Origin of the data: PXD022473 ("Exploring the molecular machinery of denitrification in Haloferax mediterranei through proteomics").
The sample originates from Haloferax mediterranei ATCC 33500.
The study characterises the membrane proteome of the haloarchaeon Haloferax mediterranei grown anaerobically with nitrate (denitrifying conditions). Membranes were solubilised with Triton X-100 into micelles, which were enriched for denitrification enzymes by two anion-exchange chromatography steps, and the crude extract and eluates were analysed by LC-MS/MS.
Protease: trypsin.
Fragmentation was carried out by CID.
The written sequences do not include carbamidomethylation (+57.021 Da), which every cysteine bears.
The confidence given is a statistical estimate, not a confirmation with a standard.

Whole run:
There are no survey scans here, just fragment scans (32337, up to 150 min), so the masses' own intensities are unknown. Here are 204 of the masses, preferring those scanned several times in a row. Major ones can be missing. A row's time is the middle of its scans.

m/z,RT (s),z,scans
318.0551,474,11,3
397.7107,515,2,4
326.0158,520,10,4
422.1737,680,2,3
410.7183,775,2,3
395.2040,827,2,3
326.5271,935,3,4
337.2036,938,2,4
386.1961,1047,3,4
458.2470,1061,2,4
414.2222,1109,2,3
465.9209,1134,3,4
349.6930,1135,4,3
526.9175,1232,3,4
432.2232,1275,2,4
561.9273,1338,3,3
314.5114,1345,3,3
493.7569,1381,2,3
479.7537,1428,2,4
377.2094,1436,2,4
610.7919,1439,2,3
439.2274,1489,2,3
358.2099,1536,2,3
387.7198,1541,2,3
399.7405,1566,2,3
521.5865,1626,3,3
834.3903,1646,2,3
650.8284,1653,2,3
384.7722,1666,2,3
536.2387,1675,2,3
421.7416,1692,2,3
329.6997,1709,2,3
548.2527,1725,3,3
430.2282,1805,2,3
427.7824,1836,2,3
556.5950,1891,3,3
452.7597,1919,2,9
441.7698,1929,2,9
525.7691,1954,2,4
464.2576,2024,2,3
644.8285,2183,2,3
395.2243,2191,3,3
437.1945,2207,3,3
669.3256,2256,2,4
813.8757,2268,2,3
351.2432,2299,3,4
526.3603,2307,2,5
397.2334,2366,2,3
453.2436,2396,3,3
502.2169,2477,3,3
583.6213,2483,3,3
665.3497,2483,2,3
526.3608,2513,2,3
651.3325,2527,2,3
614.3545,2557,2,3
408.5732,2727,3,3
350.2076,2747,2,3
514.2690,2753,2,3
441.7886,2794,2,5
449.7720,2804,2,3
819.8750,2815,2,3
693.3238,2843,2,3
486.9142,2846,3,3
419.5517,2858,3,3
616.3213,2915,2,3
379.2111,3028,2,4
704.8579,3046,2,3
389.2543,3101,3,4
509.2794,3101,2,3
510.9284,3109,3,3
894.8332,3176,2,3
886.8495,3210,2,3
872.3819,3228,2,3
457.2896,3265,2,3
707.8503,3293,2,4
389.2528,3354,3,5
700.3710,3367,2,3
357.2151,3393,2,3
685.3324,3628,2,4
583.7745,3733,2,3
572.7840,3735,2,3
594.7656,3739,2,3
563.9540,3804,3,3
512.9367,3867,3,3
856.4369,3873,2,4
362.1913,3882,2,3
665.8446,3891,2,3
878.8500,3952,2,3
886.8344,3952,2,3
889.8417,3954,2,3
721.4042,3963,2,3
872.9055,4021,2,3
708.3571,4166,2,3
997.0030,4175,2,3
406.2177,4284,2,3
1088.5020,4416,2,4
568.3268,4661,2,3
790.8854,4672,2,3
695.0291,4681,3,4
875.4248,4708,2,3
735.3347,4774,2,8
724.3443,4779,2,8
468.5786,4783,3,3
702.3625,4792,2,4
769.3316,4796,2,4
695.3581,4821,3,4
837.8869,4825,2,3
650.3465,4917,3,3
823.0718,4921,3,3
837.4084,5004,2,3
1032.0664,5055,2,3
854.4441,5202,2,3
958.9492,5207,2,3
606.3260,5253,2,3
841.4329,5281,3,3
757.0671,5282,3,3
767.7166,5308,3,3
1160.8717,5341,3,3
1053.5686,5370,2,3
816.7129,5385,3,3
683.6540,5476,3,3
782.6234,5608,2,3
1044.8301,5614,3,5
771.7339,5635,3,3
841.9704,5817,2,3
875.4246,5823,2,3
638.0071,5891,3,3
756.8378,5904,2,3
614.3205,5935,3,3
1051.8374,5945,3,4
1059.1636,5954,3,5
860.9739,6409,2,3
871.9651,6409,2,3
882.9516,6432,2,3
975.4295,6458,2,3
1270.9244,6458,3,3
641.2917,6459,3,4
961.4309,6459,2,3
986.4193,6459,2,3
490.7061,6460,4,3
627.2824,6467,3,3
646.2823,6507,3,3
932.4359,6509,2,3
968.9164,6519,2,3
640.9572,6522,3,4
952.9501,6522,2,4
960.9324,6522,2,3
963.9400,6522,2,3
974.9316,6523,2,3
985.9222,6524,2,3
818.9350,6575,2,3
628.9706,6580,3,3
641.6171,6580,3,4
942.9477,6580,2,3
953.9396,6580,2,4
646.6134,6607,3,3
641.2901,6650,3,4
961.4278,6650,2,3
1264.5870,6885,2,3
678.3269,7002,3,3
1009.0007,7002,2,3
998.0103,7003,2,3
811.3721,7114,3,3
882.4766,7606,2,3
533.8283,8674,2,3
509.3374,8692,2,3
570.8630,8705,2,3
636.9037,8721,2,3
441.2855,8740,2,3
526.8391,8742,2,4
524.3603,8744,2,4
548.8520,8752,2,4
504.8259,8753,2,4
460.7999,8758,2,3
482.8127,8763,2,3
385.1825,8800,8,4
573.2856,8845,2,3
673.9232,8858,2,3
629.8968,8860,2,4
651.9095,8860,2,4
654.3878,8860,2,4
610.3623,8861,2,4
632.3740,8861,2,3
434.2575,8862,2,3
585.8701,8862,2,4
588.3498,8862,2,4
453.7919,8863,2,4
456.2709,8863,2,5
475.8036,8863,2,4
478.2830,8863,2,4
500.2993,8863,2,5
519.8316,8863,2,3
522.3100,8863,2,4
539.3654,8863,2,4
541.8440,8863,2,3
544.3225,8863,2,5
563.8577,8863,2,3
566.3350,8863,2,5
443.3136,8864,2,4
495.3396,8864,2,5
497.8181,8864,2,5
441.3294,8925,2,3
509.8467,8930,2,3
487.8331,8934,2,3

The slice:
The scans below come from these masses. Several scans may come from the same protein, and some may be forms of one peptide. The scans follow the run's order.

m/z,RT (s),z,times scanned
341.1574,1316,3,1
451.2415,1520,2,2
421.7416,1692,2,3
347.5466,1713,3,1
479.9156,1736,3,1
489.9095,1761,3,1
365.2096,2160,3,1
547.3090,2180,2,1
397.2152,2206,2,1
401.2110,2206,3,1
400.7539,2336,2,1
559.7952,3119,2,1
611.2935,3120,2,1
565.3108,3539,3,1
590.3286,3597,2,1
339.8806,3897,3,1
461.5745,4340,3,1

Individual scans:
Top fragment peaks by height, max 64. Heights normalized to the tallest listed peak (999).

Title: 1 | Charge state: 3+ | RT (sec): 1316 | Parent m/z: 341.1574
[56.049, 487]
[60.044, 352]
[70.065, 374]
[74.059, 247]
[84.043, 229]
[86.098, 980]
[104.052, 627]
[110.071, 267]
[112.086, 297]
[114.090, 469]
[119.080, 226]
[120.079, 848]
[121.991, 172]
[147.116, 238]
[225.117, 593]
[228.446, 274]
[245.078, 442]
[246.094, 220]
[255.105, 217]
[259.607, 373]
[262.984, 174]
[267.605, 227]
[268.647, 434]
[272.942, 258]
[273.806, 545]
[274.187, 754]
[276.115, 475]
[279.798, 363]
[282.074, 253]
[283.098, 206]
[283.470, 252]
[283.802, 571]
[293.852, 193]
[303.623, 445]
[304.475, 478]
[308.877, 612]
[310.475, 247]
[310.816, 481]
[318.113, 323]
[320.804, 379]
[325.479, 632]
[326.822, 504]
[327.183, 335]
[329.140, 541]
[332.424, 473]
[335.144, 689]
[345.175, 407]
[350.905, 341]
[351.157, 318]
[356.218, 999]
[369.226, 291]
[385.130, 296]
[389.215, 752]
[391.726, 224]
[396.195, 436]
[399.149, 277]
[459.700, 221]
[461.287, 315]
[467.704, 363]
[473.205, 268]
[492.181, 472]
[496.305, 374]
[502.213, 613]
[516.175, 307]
Marked peaks: 274.187 y2 +VR, 389.215 y3 +D, 268.647 y4²⁺ +F, 385.130 b3 +SCH, 60.044 a1, 74.059 imm(T), 110.071 imm(H), 112.086 imm(R-NH3), 120.079 imm(F)
Match: SCHTFDVR
Confidence in the match: very likely, 90%
Other possibilities: none in contention

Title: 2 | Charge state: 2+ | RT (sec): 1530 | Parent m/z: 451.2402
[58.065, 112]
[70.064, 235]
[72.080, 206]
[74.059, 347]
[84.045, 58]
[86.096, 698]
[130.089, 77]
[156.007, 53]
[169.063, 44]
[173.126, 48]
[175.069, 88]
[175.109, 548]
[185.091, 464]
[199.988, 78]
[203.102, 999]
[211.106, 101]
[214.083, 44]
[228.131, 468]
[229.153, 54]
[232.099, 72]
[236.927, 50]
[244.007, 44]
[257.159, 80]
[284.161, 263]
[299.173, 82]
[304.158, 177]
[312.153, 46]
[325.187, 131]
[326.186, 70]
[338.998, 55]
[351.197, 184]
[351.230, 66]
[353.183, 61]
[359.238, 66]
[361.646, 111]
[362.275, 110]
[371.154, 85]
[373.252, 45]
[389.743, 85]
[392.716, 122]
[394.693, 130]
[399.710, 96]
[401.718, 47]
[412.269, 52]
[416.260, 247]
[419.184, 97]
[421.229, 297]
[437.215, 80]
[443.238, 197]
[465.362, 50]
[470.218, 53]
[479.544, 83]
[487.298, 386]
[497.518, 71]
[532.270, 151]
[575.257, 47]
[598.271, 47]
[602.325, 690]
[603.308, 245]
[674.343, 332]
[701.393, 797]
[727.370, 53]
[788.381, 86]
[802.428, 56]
Marked peaks: 304.158 y2 +ER, 419.184 y3 +D, 532.270 y4 +L, 603.308 y5 +A, 674.343 y6 +A, 788.381 y7 +N, 394.693 y7²⁺, 228.131 b2 +IN, 299.173 b3 +A, 727.370 b7, 211.106 b2-NH3, 353.183 b4-NH3, 84.045 imm(E-H2O), 86.096 imm(L/I)
Match: INAALDER
Confidence in the match: near certain, 99%
Other possibilities: none in contention

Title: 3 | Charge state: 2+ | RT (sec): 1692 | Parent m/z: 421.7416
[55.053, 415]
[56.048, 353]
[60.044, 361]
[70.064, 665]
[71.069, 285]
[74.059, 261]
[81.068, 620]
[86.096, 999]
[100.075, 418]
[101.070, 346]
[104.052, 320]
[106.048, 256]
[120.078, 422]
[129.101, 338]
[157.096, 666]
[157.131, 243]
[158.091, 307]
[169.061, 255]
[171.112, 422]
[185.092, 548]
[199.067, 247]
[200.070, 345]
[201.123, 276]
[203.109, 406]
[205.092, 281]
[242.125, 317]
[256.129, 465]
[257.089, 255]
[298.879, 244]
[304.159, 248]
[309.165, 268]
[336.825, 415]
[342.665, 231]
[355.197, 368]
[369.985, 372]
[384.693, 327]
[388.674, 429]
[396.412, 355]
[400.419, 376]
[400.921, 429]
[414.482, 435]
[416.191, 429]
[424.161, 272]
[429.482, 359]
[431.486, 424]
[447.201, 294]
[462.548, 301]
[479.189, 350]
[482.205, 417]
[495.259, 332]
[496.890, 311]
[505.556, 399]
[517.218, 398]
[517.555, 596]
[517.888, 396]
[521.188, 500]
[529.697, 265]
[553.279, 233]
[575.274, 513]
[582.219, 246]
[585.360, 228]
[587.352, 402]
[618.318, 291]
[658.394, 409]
Marked peaks: 304.159 y2 +ER, 587.352 y5 +VAL, 658.394 y6 +A, 185.092 b2 +SP, 256.129 b3 +A, 355.197 b4 +V, 158.091 y1-NH3, 60.044 a1, 157.096 a2, 70.064 imm(P), 86.096 imm(L/I)
Match: SPAVALER
Confidence in the match: very likely, 95%
Other possibilities: none in contention

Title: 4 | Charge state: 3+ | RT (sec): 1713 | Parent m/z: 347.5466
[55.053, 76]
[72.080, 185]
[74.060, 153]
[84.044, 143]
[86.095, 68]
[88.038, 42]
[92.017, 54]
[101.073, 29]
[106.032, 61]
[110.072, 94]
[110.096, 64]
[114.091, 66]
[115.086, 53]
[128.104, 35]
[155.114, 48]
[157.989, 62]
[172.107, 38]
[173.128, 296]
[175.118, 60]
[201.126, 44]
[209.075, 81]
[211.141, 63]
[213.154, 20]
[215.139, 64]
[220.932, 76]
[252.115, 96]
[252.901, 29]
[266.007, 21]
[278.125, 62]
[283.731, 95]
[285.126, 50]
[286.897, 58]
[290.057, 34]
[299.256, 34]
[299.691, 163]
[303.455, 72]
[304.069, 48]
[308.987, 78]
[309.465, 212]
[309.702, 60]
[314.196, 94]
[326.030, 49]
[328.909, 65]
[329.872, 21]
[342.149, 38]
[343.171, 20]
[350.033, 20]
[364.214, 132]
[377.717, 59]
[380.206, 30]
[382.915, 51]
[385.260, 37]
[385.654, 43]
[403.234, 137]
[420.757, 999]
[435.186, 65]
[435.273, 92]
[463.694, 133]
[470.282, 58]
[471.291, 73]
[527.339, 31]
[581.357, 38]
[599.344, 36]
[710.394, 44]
Marked peaks: 175.118 y1 +R, 385.260 y3 +PI, 299.691 y5²⁺ +GR, 364.214 y6²⁺ +E, 420.757 y7²⁺ +L, 470.282 y8²⁺ +V, 201.126 b2 +TV, 581.357 y5-NH3, 710.394 y6-NH3, 74.060 a1, 173.128 a2, 343.171 int EGR, 72.080 imm(V), 84.044 imm(E-H2O), 86.095 imm(L/I)
Match: TVLEGRPIR
Confidence in the match: near certain, 99%
Other possibilities: none in contention

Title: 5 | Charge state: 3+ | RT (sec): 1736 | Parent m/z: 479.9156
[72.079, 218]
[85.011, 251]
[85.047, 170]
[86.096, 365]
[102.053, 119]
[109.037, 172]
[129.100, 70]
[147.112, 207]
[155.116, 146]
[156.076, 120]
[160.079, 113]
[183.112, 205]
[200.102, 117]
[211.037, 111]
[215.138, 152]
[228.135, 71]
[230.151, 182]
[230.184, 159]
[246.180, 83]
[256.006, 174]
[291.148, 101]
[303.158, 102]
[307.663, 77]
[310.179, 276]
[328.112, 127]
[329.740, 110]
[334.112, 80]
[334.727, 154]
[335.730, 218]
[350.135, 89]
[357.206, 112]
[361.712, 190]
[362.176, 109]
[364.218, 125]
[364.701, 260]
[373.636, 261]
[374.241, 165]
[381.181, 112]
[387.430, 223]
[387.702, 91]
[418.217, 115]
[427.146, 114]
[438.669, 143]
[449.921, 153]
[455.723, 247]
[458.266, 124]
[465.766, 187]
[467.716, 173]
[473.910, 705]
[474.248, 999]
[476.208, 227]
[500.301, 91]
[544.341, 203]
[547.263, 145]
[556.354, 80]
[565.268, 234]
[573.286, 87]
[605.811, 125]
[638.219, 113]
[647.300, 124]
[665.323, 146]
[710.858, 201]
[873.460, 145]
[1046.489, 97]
Marked peaks: 147.112 y1 +K, 374.241 y3 +VQ, 387.702 y7²⁺, 873.460 y8 +V, 605.811 y11²⁺ +AHE, 228.135 b2 +QV, 565.268 b5 +AHE, 476.208 b9²⁺, 357.206 y3-NH3, 418.217 b4-H2O, 547.263 b5-H2O, 647.300 b6-NH3, 381.181 b7-H2O²⁺, 1046.489 b10-H2O, 573.286 b11-H2O²⁺, 473.910 p-H2O³⁺, 72.079 imm(V), 86.096 imm(L/I), 102.053 imm(E), 474.248 p-H2O³⁺ isotope
Match: QVAHEVDGDIVQK
Confidence in the match: very likely, 95%
Other possibilities: none in contention

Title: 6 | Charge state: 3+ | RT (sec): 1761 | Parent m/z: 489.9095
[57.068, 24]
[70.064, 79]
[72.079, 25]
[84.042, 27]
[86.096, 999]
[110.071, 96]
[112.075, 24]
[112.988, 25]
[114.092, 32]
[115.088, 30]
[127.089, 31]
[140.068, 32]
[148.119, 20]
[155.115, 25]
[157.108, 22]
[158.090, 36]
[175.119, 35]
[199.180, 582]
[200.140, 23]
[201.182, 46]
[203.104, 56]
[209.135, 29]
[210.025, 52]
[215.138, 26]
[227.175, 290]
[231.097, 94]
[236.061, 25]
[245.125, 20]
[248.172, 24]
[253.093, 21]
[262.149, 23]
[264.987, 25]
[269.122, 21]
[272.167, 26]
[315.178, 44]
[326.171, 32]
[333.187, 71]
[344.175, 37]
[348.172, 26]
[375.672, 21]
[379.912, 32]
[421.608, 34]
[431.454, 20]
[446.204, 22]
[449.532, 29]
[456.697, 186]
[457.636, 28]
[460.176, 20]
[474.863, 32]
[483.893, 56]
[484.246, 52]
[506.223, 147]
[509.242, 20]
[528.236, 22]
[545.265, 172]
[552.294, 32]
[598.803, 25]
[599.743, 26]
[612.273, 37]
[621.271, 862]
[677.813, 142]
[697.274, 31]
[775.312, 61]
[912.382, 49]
Marked peaks: 175.119 y1 +R, 262.149 y2 +S, 333.187 y3 +A, 545.265 y5 +PD, 775.312 y7 +DD, 912.382 y8 +H, 456.697 y8²⁺, 506.223 y9²⁺ +V, 621.271 y11²⁺ +TE, 677.813 y12²⁺ +I, 227.175 b2 +LI, 157.108 y1-H2O, 158.090 y1-NH3, 245.125 y2-NH3, 315.178 y3-H2O, 528.236 y5-NH3, 612.273 y11-H2O²⁺, 199.180 a2, 203.104 int TE-CO, 215.138 int IT, 231.097 int TE, 253.093 int HD, 70.064 imm(P), 72.079 imm(V), 86.096 imm(L/I), 110.071 imm(H)
Match: LITEVHDDPDASR
Confidence in the match: near certain, 99%
Other possibilities: none in contention

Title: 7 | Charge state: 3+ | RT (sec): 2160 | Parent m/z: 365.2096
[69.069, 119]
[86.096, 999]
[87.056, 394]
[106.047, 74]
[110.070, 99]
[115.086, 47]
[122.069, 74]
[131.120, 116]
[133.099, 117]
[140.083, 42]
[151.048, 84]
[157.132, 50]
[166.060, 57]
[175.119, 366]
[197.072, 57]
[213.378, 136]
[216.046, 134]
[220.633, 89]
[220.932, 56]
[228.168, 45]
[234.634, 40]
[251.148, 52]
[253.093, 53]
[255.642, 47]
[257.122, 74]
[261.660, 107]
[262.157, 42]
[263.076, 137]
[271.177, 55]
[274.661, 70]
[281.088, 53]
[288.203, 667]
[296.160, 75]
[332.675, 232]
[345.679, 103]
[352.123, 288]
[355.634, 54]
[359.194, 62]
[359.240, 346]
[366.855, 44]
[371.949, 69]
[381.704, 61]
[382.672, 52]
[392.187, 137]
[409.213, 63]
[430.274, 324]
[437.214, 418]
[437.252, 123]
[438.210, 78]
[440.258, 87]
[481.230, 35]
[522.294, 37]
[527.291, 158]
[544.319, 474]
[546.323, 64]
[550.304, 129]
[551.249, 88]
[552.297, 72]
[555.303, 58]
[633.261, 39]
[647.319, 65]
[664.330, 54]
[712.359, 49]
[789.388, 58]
Marked peaks: 175.119 y1 +R, 288.203 y2 +L, 359.240 y3 +A, 430.274 y4 +A, 544.319 y5 +N, 251.148 b2 +IH, 437.214 b4 +DA, 550.304 b5 +I, 664.330 b6 +N, 332.675 b6²⁺, 271.177 y2-NH3, 527.291 y5-NH3, 647.319 b6-NH3, 359.194 b7-H2O²⁺, 789.388 b8-NH3, 253.093 int HD, 257.122 int NAA, 86.096 imm(L/I), 87.056 imm(N), 110.070 imm(H)
Match: IHDAINAALR
Confidence in the match: near certain, 99%
Other possibilities: none in contention

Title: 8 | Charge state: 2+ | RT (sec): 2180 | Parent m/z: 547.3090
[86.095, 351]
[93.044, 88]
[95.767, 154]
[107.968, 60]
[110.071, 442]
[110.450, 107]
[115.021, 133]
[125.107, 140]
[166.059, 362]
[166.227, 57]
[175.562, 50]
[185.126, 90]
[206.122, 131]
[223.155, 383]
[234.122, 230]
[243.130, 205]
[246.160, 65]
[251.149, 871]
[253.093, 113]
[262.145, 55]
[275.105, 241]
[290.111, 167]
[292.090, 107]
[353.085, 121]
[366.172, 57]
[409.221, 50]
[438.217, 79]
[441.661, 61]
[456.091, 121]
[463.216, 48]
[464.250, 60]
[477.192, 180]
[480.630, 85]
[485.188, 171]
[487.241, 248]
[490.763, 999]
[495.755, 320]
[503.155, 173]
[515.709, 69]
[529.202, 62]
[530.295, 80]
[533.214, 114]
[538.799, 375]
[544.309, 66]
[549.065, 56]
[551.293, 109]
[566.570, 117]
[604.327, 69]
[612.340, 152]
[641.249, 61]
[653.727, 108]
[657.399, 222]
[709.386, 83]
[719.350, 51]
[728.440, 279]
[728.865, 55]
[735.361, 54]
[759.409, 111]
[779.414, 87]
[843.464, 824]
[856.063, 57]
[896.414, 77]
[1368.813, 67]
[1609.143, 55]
Marked peaks: 544.309 y5, 657.399 y6 +I, 728.440 y7 +A, 843.464 y8 +D, 490.763 y9²⁺ +H, 251.149 b2 +IH, 366.172 b3 +D, 223.155 a2, 538.799 p-NH3²⁺, 185.126 int AI, 253.093 int HD, 86.095 imm(L/I), 110.071 imm(H)
Match: IHDAINAALR
Confidence in the match: very likely, 90%
Other possibilities: none in contention

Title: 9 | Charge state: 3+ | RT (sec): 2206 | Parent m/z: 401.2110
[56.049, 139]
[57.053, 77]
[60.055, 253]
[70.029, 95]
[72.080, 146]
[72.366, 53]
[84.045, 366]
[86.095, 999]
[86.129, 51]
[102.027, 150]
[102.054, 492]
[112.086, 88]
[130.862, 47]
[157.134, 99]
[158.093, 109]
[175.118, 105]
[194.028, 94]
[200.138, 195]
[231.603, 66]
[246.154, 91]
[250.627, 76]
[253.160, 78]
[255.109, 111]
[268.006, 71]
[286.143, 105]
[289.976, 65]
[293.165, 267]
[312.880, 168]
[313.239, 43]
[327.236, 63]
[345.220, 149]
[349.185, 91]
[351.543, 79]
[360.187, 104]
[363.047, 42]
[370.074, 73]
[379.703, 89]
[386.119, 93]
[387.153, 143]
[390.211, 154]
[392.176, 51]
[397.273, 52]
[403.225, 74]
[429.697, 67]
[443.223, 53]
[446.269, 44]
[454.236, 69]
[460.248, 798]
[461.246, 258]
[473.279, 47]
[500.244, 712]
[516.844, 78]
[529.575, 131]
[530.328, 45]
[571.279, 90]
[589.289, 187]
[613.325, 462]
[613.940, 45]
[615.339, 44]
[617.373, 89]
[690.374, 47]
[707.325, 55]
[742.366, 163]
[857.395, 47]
Marked peaks: 175.118 y1 +R, 246.154 y2 +A, 345.220 y3 +V, 460.248 y4 +D, 589.289 y5 +E, 500.244 b4, 250.627 b4²⁺, 613.325 b5 +L, 742.366 b6 +E, 857.395 b7 +D, 158.093 y1-NH3, 443.223 y4-NH3, 571.279 y5-H2O, 286.143 y5-H2O²⁺, 72.080 imm(V), 84.045 imm(E-H2O), 86.095 imm(L/I), 102.054 imm(E), 112.086 imm(R-NH3)
Match: LRDDLEDVAR
Confidence in the match: near certain, 99%
Other possibilities: none in contention

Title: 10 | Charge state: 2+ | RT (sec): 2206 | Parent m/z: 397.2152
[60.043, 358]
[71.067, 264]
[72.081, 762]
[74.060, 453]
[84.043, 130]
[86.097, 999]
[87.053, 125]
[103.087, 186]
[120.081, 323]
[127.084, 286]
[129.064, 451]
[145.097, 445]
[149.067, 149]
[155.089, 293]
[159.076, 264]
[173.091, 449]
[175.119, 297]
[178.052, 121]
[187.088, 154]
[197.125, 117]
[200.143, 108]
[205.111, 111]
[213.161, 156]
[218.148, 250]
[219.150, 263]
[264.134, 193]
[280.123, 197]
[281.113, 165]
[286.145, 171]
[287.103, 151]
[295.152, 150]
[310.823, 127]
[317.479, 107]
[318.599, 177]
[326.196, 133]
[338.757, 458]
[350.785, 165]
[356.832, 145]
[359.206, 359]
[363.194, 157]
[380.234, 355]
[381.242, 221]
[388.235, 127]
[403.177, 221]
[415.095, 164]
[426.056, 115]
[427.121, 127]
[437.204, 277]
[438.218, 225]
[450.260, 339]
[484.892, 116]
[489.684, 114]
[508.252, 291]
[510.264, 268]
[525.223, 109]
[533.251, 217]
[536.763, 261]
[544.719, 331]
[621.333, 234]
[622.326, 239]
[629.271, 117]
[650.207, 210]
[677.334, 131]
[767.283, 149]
Marked peaks: 175.119 y1 +R, 508.252 y4 +ADF, 621.333 y5 +I, 173.091 b2 +TA, 74.060 a1, 145.097 a2, 86.097 imm(L/I), 120.081 imm(F)
Match: TAIADFR
Confidence in the match: likely, 80%
Other possibilities: none in contention

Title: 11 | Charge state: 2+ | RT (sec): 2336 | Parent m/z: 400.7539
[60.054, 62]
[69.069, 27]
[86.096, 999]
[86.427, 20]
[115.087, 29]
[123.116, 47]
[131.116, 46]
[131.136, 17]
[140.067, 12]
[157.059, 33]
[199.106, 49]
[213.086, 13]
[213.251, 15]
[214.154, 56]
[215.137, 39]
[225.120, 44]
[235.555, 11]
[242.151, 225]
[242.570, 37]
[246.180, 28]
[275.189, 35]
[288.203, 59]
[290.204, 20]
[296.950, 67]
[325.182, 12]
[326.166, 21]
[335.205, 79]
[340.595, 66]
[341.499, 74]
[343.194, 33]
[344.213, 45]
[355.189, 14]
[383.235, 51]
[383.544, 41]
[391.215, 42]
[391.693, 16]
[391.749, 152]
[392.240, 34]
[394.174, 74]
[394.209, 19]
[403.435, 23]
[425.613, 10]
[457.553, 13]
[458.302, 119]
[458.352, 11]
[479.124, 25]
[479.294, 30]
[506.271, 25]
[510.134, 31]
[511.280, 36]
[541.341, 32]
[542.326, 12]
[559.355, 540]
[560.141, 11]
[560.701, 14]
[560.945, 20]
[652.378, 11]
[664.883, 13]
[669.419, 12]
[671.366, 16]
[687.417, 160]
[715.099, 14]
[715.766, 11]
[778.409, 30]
Marked peaks: 288.203 y2 +LR, 458.302 y4 +GL, 559.355 y5 +T, 687.417 y6 +Q, 344.213 y6²⁺, 242.151 b2 +IQ, 343.194 b3 +T, 541.341 y5-H2O, 542.326 y5-NH3, 335.205 y6-H2O²⁺, 225.120 b2-NH3, 325.182 b3-H2O, 326.166 b3-NH3, 214.154 a2, 391.749 p-H2O²⁺, 392.240 p-NH3²⁺, 86.096 imm(L/I)
Match: IQTGLLR
Confidence in the match: very likely, 95%
Other possibilities: none in contention

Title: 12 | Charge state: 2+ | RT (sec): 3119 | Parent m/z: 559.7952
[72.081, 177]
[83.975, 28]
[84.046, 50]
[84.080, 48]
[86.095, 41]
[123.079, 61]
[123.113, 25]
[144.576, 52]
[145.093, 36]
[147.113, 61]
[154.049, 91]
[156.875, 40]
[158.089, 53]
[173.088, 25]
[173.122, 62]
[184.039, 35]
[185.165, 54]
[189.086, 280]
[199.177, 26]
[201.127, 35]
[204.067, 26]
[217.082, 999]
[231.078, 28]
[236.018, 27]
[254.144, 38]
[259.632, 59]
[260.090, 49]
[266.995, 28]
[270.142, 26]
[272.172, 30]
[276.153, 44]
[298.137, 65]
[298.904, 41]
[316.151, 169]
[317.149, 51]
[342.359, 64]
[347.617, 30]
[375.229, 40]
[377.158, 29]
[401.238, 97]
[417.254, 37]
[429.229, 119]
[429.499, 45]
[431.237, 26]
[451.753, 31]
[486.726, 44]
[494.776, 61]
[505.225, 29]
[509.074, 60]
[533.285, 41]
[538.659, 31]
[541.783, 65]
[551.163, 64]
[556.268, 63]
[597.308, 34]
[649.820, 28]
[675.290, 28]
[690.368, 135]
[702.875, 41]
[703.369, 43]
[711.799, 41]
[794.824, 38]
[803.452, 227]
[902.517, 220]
Marked peaks: 147.113 y1 +K, 276.153 y2 +E, 375.229 y3 +V, 690.368 y6 +DSL, 803.452 y7 +I, 902.517 y8 +V, 217.082 b2 +SE, 316.151 b3 +V, 429.229 b4 +I, 298.137 b3-H2O, 189.086 a2, 401.238 a4, 72.081 imm(V), 84.046 imm(E-H2O), 84.080 imm(K-NH3), 86.095 imm(L/I)
Match: SEVIDSLVEK
Confidence in the match: very likely, 90%
Other possibilities: none in contention

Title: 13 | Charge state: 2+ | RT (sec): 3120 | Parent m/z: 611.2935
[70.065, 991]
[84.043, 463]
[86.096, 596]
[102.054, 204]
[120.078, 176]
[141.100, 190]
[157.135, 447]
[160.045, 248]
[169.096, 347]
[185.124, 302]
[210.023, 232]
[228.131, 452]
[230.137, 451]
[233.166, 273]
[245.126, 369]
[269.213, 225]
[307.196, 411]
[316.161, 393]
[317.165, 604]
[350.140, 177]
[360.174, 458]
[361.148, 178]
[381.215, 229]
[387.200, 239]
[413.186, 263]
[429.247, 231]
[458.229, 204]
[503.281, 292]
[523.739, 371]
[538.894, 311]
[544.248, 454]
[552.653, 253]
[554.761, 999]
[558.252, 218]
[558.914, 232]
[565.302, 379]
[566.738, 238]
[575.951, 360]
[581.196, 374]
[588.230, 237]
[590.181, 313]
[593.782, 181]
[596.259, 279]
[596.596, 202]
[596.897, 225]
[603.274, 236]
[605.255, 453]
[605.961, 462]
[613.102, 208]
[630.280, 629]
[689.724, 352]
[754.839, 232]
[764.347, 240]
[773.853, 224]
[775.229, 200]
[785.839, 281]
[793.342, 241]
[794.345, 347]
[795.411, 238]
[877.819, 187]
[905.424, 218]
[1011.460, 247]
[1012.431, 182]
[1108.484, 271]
Marked peaks: 387.200 y3 +PDR, 458.229 y4 +A, 630.280 y6 +GD, 793.342 y7 +Y, 1011.460 y9 +AF, 1108.484 y10 +P, 554.761 y10²⁺, 429.247 b4, 764.347 b7 +YGD, 316.161 int PAF, 70.065 imm(P), 86.096 imm(L/I), 120.078 imm(F)
Match: LPAFYGDAPDR
Confidence in the match: very likely, 90%
Other possibilities: none in contention

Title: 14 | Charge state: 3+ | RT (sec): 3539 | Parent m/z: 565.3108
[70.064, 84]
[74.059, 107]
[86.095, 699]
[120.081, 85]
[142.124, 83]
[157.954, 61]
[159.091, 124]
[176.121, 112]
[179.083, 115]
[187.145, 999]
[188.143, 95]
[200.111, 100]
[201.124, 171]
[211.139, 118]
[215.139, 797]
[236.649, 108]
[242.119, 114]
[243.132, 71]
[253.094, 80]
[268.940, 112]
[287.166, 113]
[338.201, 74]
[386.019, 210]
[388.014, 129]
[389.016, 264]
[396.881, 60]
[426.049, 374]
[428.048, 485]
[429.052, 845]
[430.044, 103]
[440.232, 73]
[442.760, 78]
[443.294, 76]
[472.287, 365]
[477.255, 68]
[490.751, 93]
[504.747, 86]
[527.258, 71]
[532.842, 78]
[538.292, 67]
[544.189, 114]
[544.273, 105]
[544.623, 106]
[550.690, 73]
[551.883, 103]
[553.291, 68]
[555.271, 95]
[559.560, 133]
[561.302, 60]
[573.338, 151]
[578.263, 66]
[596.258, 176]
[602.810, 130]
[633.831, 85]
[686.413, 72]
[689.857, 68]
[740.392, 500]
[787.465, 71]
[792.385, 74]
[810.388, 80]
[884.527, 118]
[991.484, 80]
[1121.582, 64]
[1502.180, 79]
Marked peaks: 472.287 y4, 236.649 y4²⁺, 573.338 y5 +T, 287.166 y5²⁺, 686.413 y6 +I, 787.465 y7 +T, 884.527 y8 +P, 442.760 y8²⁺, 689.857 y12²⁺, 740.392 y13²⁺ +T, 215.139 b2 +TL, 810.388 b7, 504.747 b9²⁺ +PT, 1121.582 b10 +I, 561.302 b10²⁺, 792.385 b7-H2O, 602.810 b11-H2O²⁺, 74.059 a1, 187.145 a2, 201.124 int IS, 253.094 int DH, 70.064 imm(P), 86.095 imm(L/I)
Match: TLTIDHEPTITPISR
Confidence in the match: near certain, 99%
Other possibilities: none in contention

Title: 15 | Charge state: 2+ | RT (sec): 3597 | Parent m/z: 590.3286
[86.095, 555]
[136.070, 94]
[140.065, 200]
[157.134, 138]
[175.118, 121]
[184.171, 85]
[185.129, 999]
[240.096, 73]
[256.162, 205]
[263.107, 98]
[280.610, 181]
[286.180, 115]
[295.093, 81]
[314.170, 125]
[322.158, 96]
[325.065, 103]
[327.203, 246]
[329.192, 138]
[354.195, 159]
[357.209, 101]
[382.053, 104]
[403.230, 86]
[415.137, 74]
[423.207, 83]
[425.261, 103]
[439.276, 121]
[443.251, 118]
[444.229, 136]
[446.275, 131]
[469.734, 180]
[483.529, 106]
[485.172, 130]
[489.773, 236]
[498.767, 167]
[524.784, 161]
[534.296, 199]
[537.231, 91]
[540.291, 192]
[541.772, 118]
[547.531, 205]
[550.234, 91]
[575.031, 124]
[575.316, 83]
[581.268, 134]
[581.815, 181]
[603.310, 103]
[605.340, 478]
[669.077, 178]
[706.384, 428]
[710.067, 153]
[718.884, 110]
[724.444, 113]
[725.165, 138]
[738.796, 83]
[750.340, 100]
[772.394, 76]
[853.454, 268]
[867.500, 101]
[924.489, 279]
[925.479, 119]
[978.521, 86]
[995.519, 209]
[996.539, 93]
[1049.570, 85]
Marked peaks: 175.118 y1 +R, 605.340 y5, 706.384 y6 +T, 853.454 y7 +F, 924.489 y8 +A, 995.519 y9 +A, 185.129 b2 +LA, 256.162 b3 +A, 327.203 b4 +A, 575.316 b6 +FT, 524.784 y10-H2O²⁺, 157.134 a2, 581.815 p-NH3²⁺, 86.095 imm(L/I)
Match: LAAAFTPAVYR
Confidence in the match: near certain, 99%
Other possibilities: none in contention

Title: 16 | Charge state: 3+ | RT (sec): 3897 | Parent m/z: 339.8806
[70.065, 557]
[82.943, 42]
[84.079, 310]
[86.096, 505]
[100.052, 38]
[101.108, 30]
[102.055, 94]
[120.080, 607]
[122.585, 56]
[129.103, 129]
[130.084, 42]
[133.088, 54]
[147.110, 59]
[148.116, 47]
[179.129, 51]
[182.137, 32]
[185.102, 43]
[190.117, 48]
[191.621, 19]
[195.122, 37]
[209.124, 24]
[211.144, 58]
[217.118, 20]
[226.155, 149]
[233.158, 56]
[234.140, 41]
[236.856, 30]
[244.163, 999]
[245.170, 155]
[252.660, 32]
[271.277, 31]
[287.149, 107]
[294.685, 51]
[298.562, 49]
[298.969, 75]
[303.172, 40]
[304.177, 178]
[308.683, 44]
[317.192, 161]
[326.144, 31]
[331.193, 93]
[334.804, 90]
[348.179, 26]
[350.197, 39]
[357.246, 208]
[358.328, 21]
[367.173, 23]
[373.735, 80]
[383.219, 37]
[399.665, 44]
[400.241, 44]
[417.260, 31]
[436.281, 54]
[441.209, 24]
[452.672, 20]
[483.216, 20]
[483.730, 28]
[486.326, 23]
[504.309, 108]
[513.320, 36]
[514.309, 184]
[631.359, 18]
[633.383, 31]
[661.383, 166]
Marked peaks: 147.110 y1 +K, 244.163 y2 +P, 122.585 y2²⁺, 357.246 y3 +L, 179.129 y3²⁺, 504.309 y4 +F, 252.660 y4²⁺, 304.177 b2 +FR, 514.309 b4 +PL, 661.383 b5 +F, 331.193 b5²⁺, 129.103 y1-H2O, 130.084 y1-NH3, 226.155 y2-H2O, 287.149 b2-NH3, 383.219 b3-H2O, 633.383 a5, 211.144 int PL, 70.065 imm(P), 84.079 imm(K-NH3), 86.096 imm(L/I), 101.108 imm(K), 120.080 imm(F)
Match: FRPLFLPK
Confidence in the match: very likely, 95%
Other possibilities: none in contention

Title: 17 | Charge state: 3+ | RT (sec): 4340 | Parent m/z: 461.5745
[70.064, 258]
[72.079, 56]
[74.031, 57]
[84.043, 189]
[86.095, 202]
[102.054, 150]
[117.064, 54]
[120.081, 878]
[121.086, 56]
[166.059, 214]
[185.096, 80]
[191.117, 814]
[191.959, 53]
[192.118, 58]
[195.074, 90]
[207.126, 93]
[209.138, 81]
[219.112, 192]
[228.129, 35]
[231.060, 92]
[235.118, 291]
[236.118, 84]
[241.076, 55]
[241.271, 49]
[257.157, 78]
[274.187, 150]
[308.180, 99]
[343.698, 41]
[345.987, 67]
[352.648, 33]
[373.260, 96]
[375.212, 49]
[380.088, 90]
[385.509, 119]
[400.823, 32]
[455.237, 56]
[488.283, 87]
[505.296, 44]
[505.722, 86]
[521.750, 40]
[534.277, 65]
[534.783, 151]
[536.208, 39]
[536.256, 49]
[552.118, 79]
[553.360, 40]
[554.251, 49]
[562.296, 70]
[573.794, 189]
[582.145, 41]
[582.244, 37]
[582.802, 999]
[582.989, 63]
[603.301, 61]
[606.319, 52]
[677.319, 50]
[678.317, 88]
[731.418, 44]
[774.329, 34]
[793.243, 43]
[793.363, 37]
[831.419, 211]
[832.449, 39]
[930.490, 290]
Marked peaks: 274.187 y2 +VR, 373.260 y3 +V, 488.283 y4 +D, 603.301 y5 +D, 831.419 y7 +DL, 930.490 y8 +V, 534.277 y9²⁺ +H, 582.802 y10²⁺ +P, 219.112 b2 +AF, 257.157 y2-NH3, 573.794 y10-H2O²⁺, 191.117 a2, 231.060 int DD, 235.118 int PH, 562.296 int PHVDL, 70.064 imm(P), 72.079 imm(V), 86.095 imm(L/I), 120.081 imm(F), 121.086 imm(F) isotope
Match: AFPHVDLDDVVR
Confidence in the match: near certain, 99%
Other possibilities: none in contention

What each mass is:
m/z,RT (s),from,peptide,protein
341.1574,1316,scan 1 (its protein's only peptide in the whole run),SCHTFDVR,mhpC (rests on one peptide)
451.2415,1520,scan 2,INAALDER,RecJ like exonuclease (I3R3C4)
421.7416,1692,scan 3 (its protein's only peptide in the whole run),SPAVALER,gch3 (rests on one peptide)
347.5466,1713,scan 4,TVLEGRPIR,RecJ like exonuclease (I3R3C4)
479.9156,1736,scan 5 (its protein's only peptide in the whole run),QVAHEVDGDIVQK,DUF552 domain-containing protein (I3R1I4) (rests on one peptide)
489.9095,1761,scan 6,LITEVHDDPDASR,RecJ like exonuclease (I3R3C4)
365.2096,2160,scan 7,IHDAINAALR,nuoL
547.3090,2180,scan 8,IHDAINAALR,nuoL
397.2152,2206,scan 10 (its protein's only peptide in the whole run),TAIADFR (uncertain),"trxB5, if the peptide is right (rests on one peptide)"
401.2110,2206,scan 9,LRDDLEDVAR,RecJ like exonuclease (I3R3C4)
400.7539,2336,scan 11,IQTGLLR,nuoL
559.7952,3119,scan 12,SEVIDSLVEK,RecJ like exonuclease (I3R3C4)
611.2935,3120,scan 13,LPAFYGDAPDR,nuoL
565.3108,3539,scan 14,TLTIDHEPTITPISR,RecJ like exonuclease (I3R3C4)
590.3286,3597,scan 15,LAAAFTPAVYR,nuoL
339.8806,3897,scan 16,FRPLFLPK,nuoL
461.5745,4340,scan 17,AFPHVDLDDVVR,RecJ like exonuclease (I3R3C4)

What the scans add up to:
- Scans 2, 4, 6, 9, 12, 14 and 17: 7 peptides of RecJ like exonuclease (HFX_1016, I3R3C4). These scans cover residues 105-119, 165-176, 210-217, 235-244, 249-257, 280-292 and 610-619 of its 633 residues.
- Scans 7, 8, 11, 13, 15 and 16: 5 peptides of DUF4040 domain-containing protein (nuoL, I3R3H6). These scans cover residues 17-27, 274-281, 544-553, 580-586 and 691-701 of its 801 residues.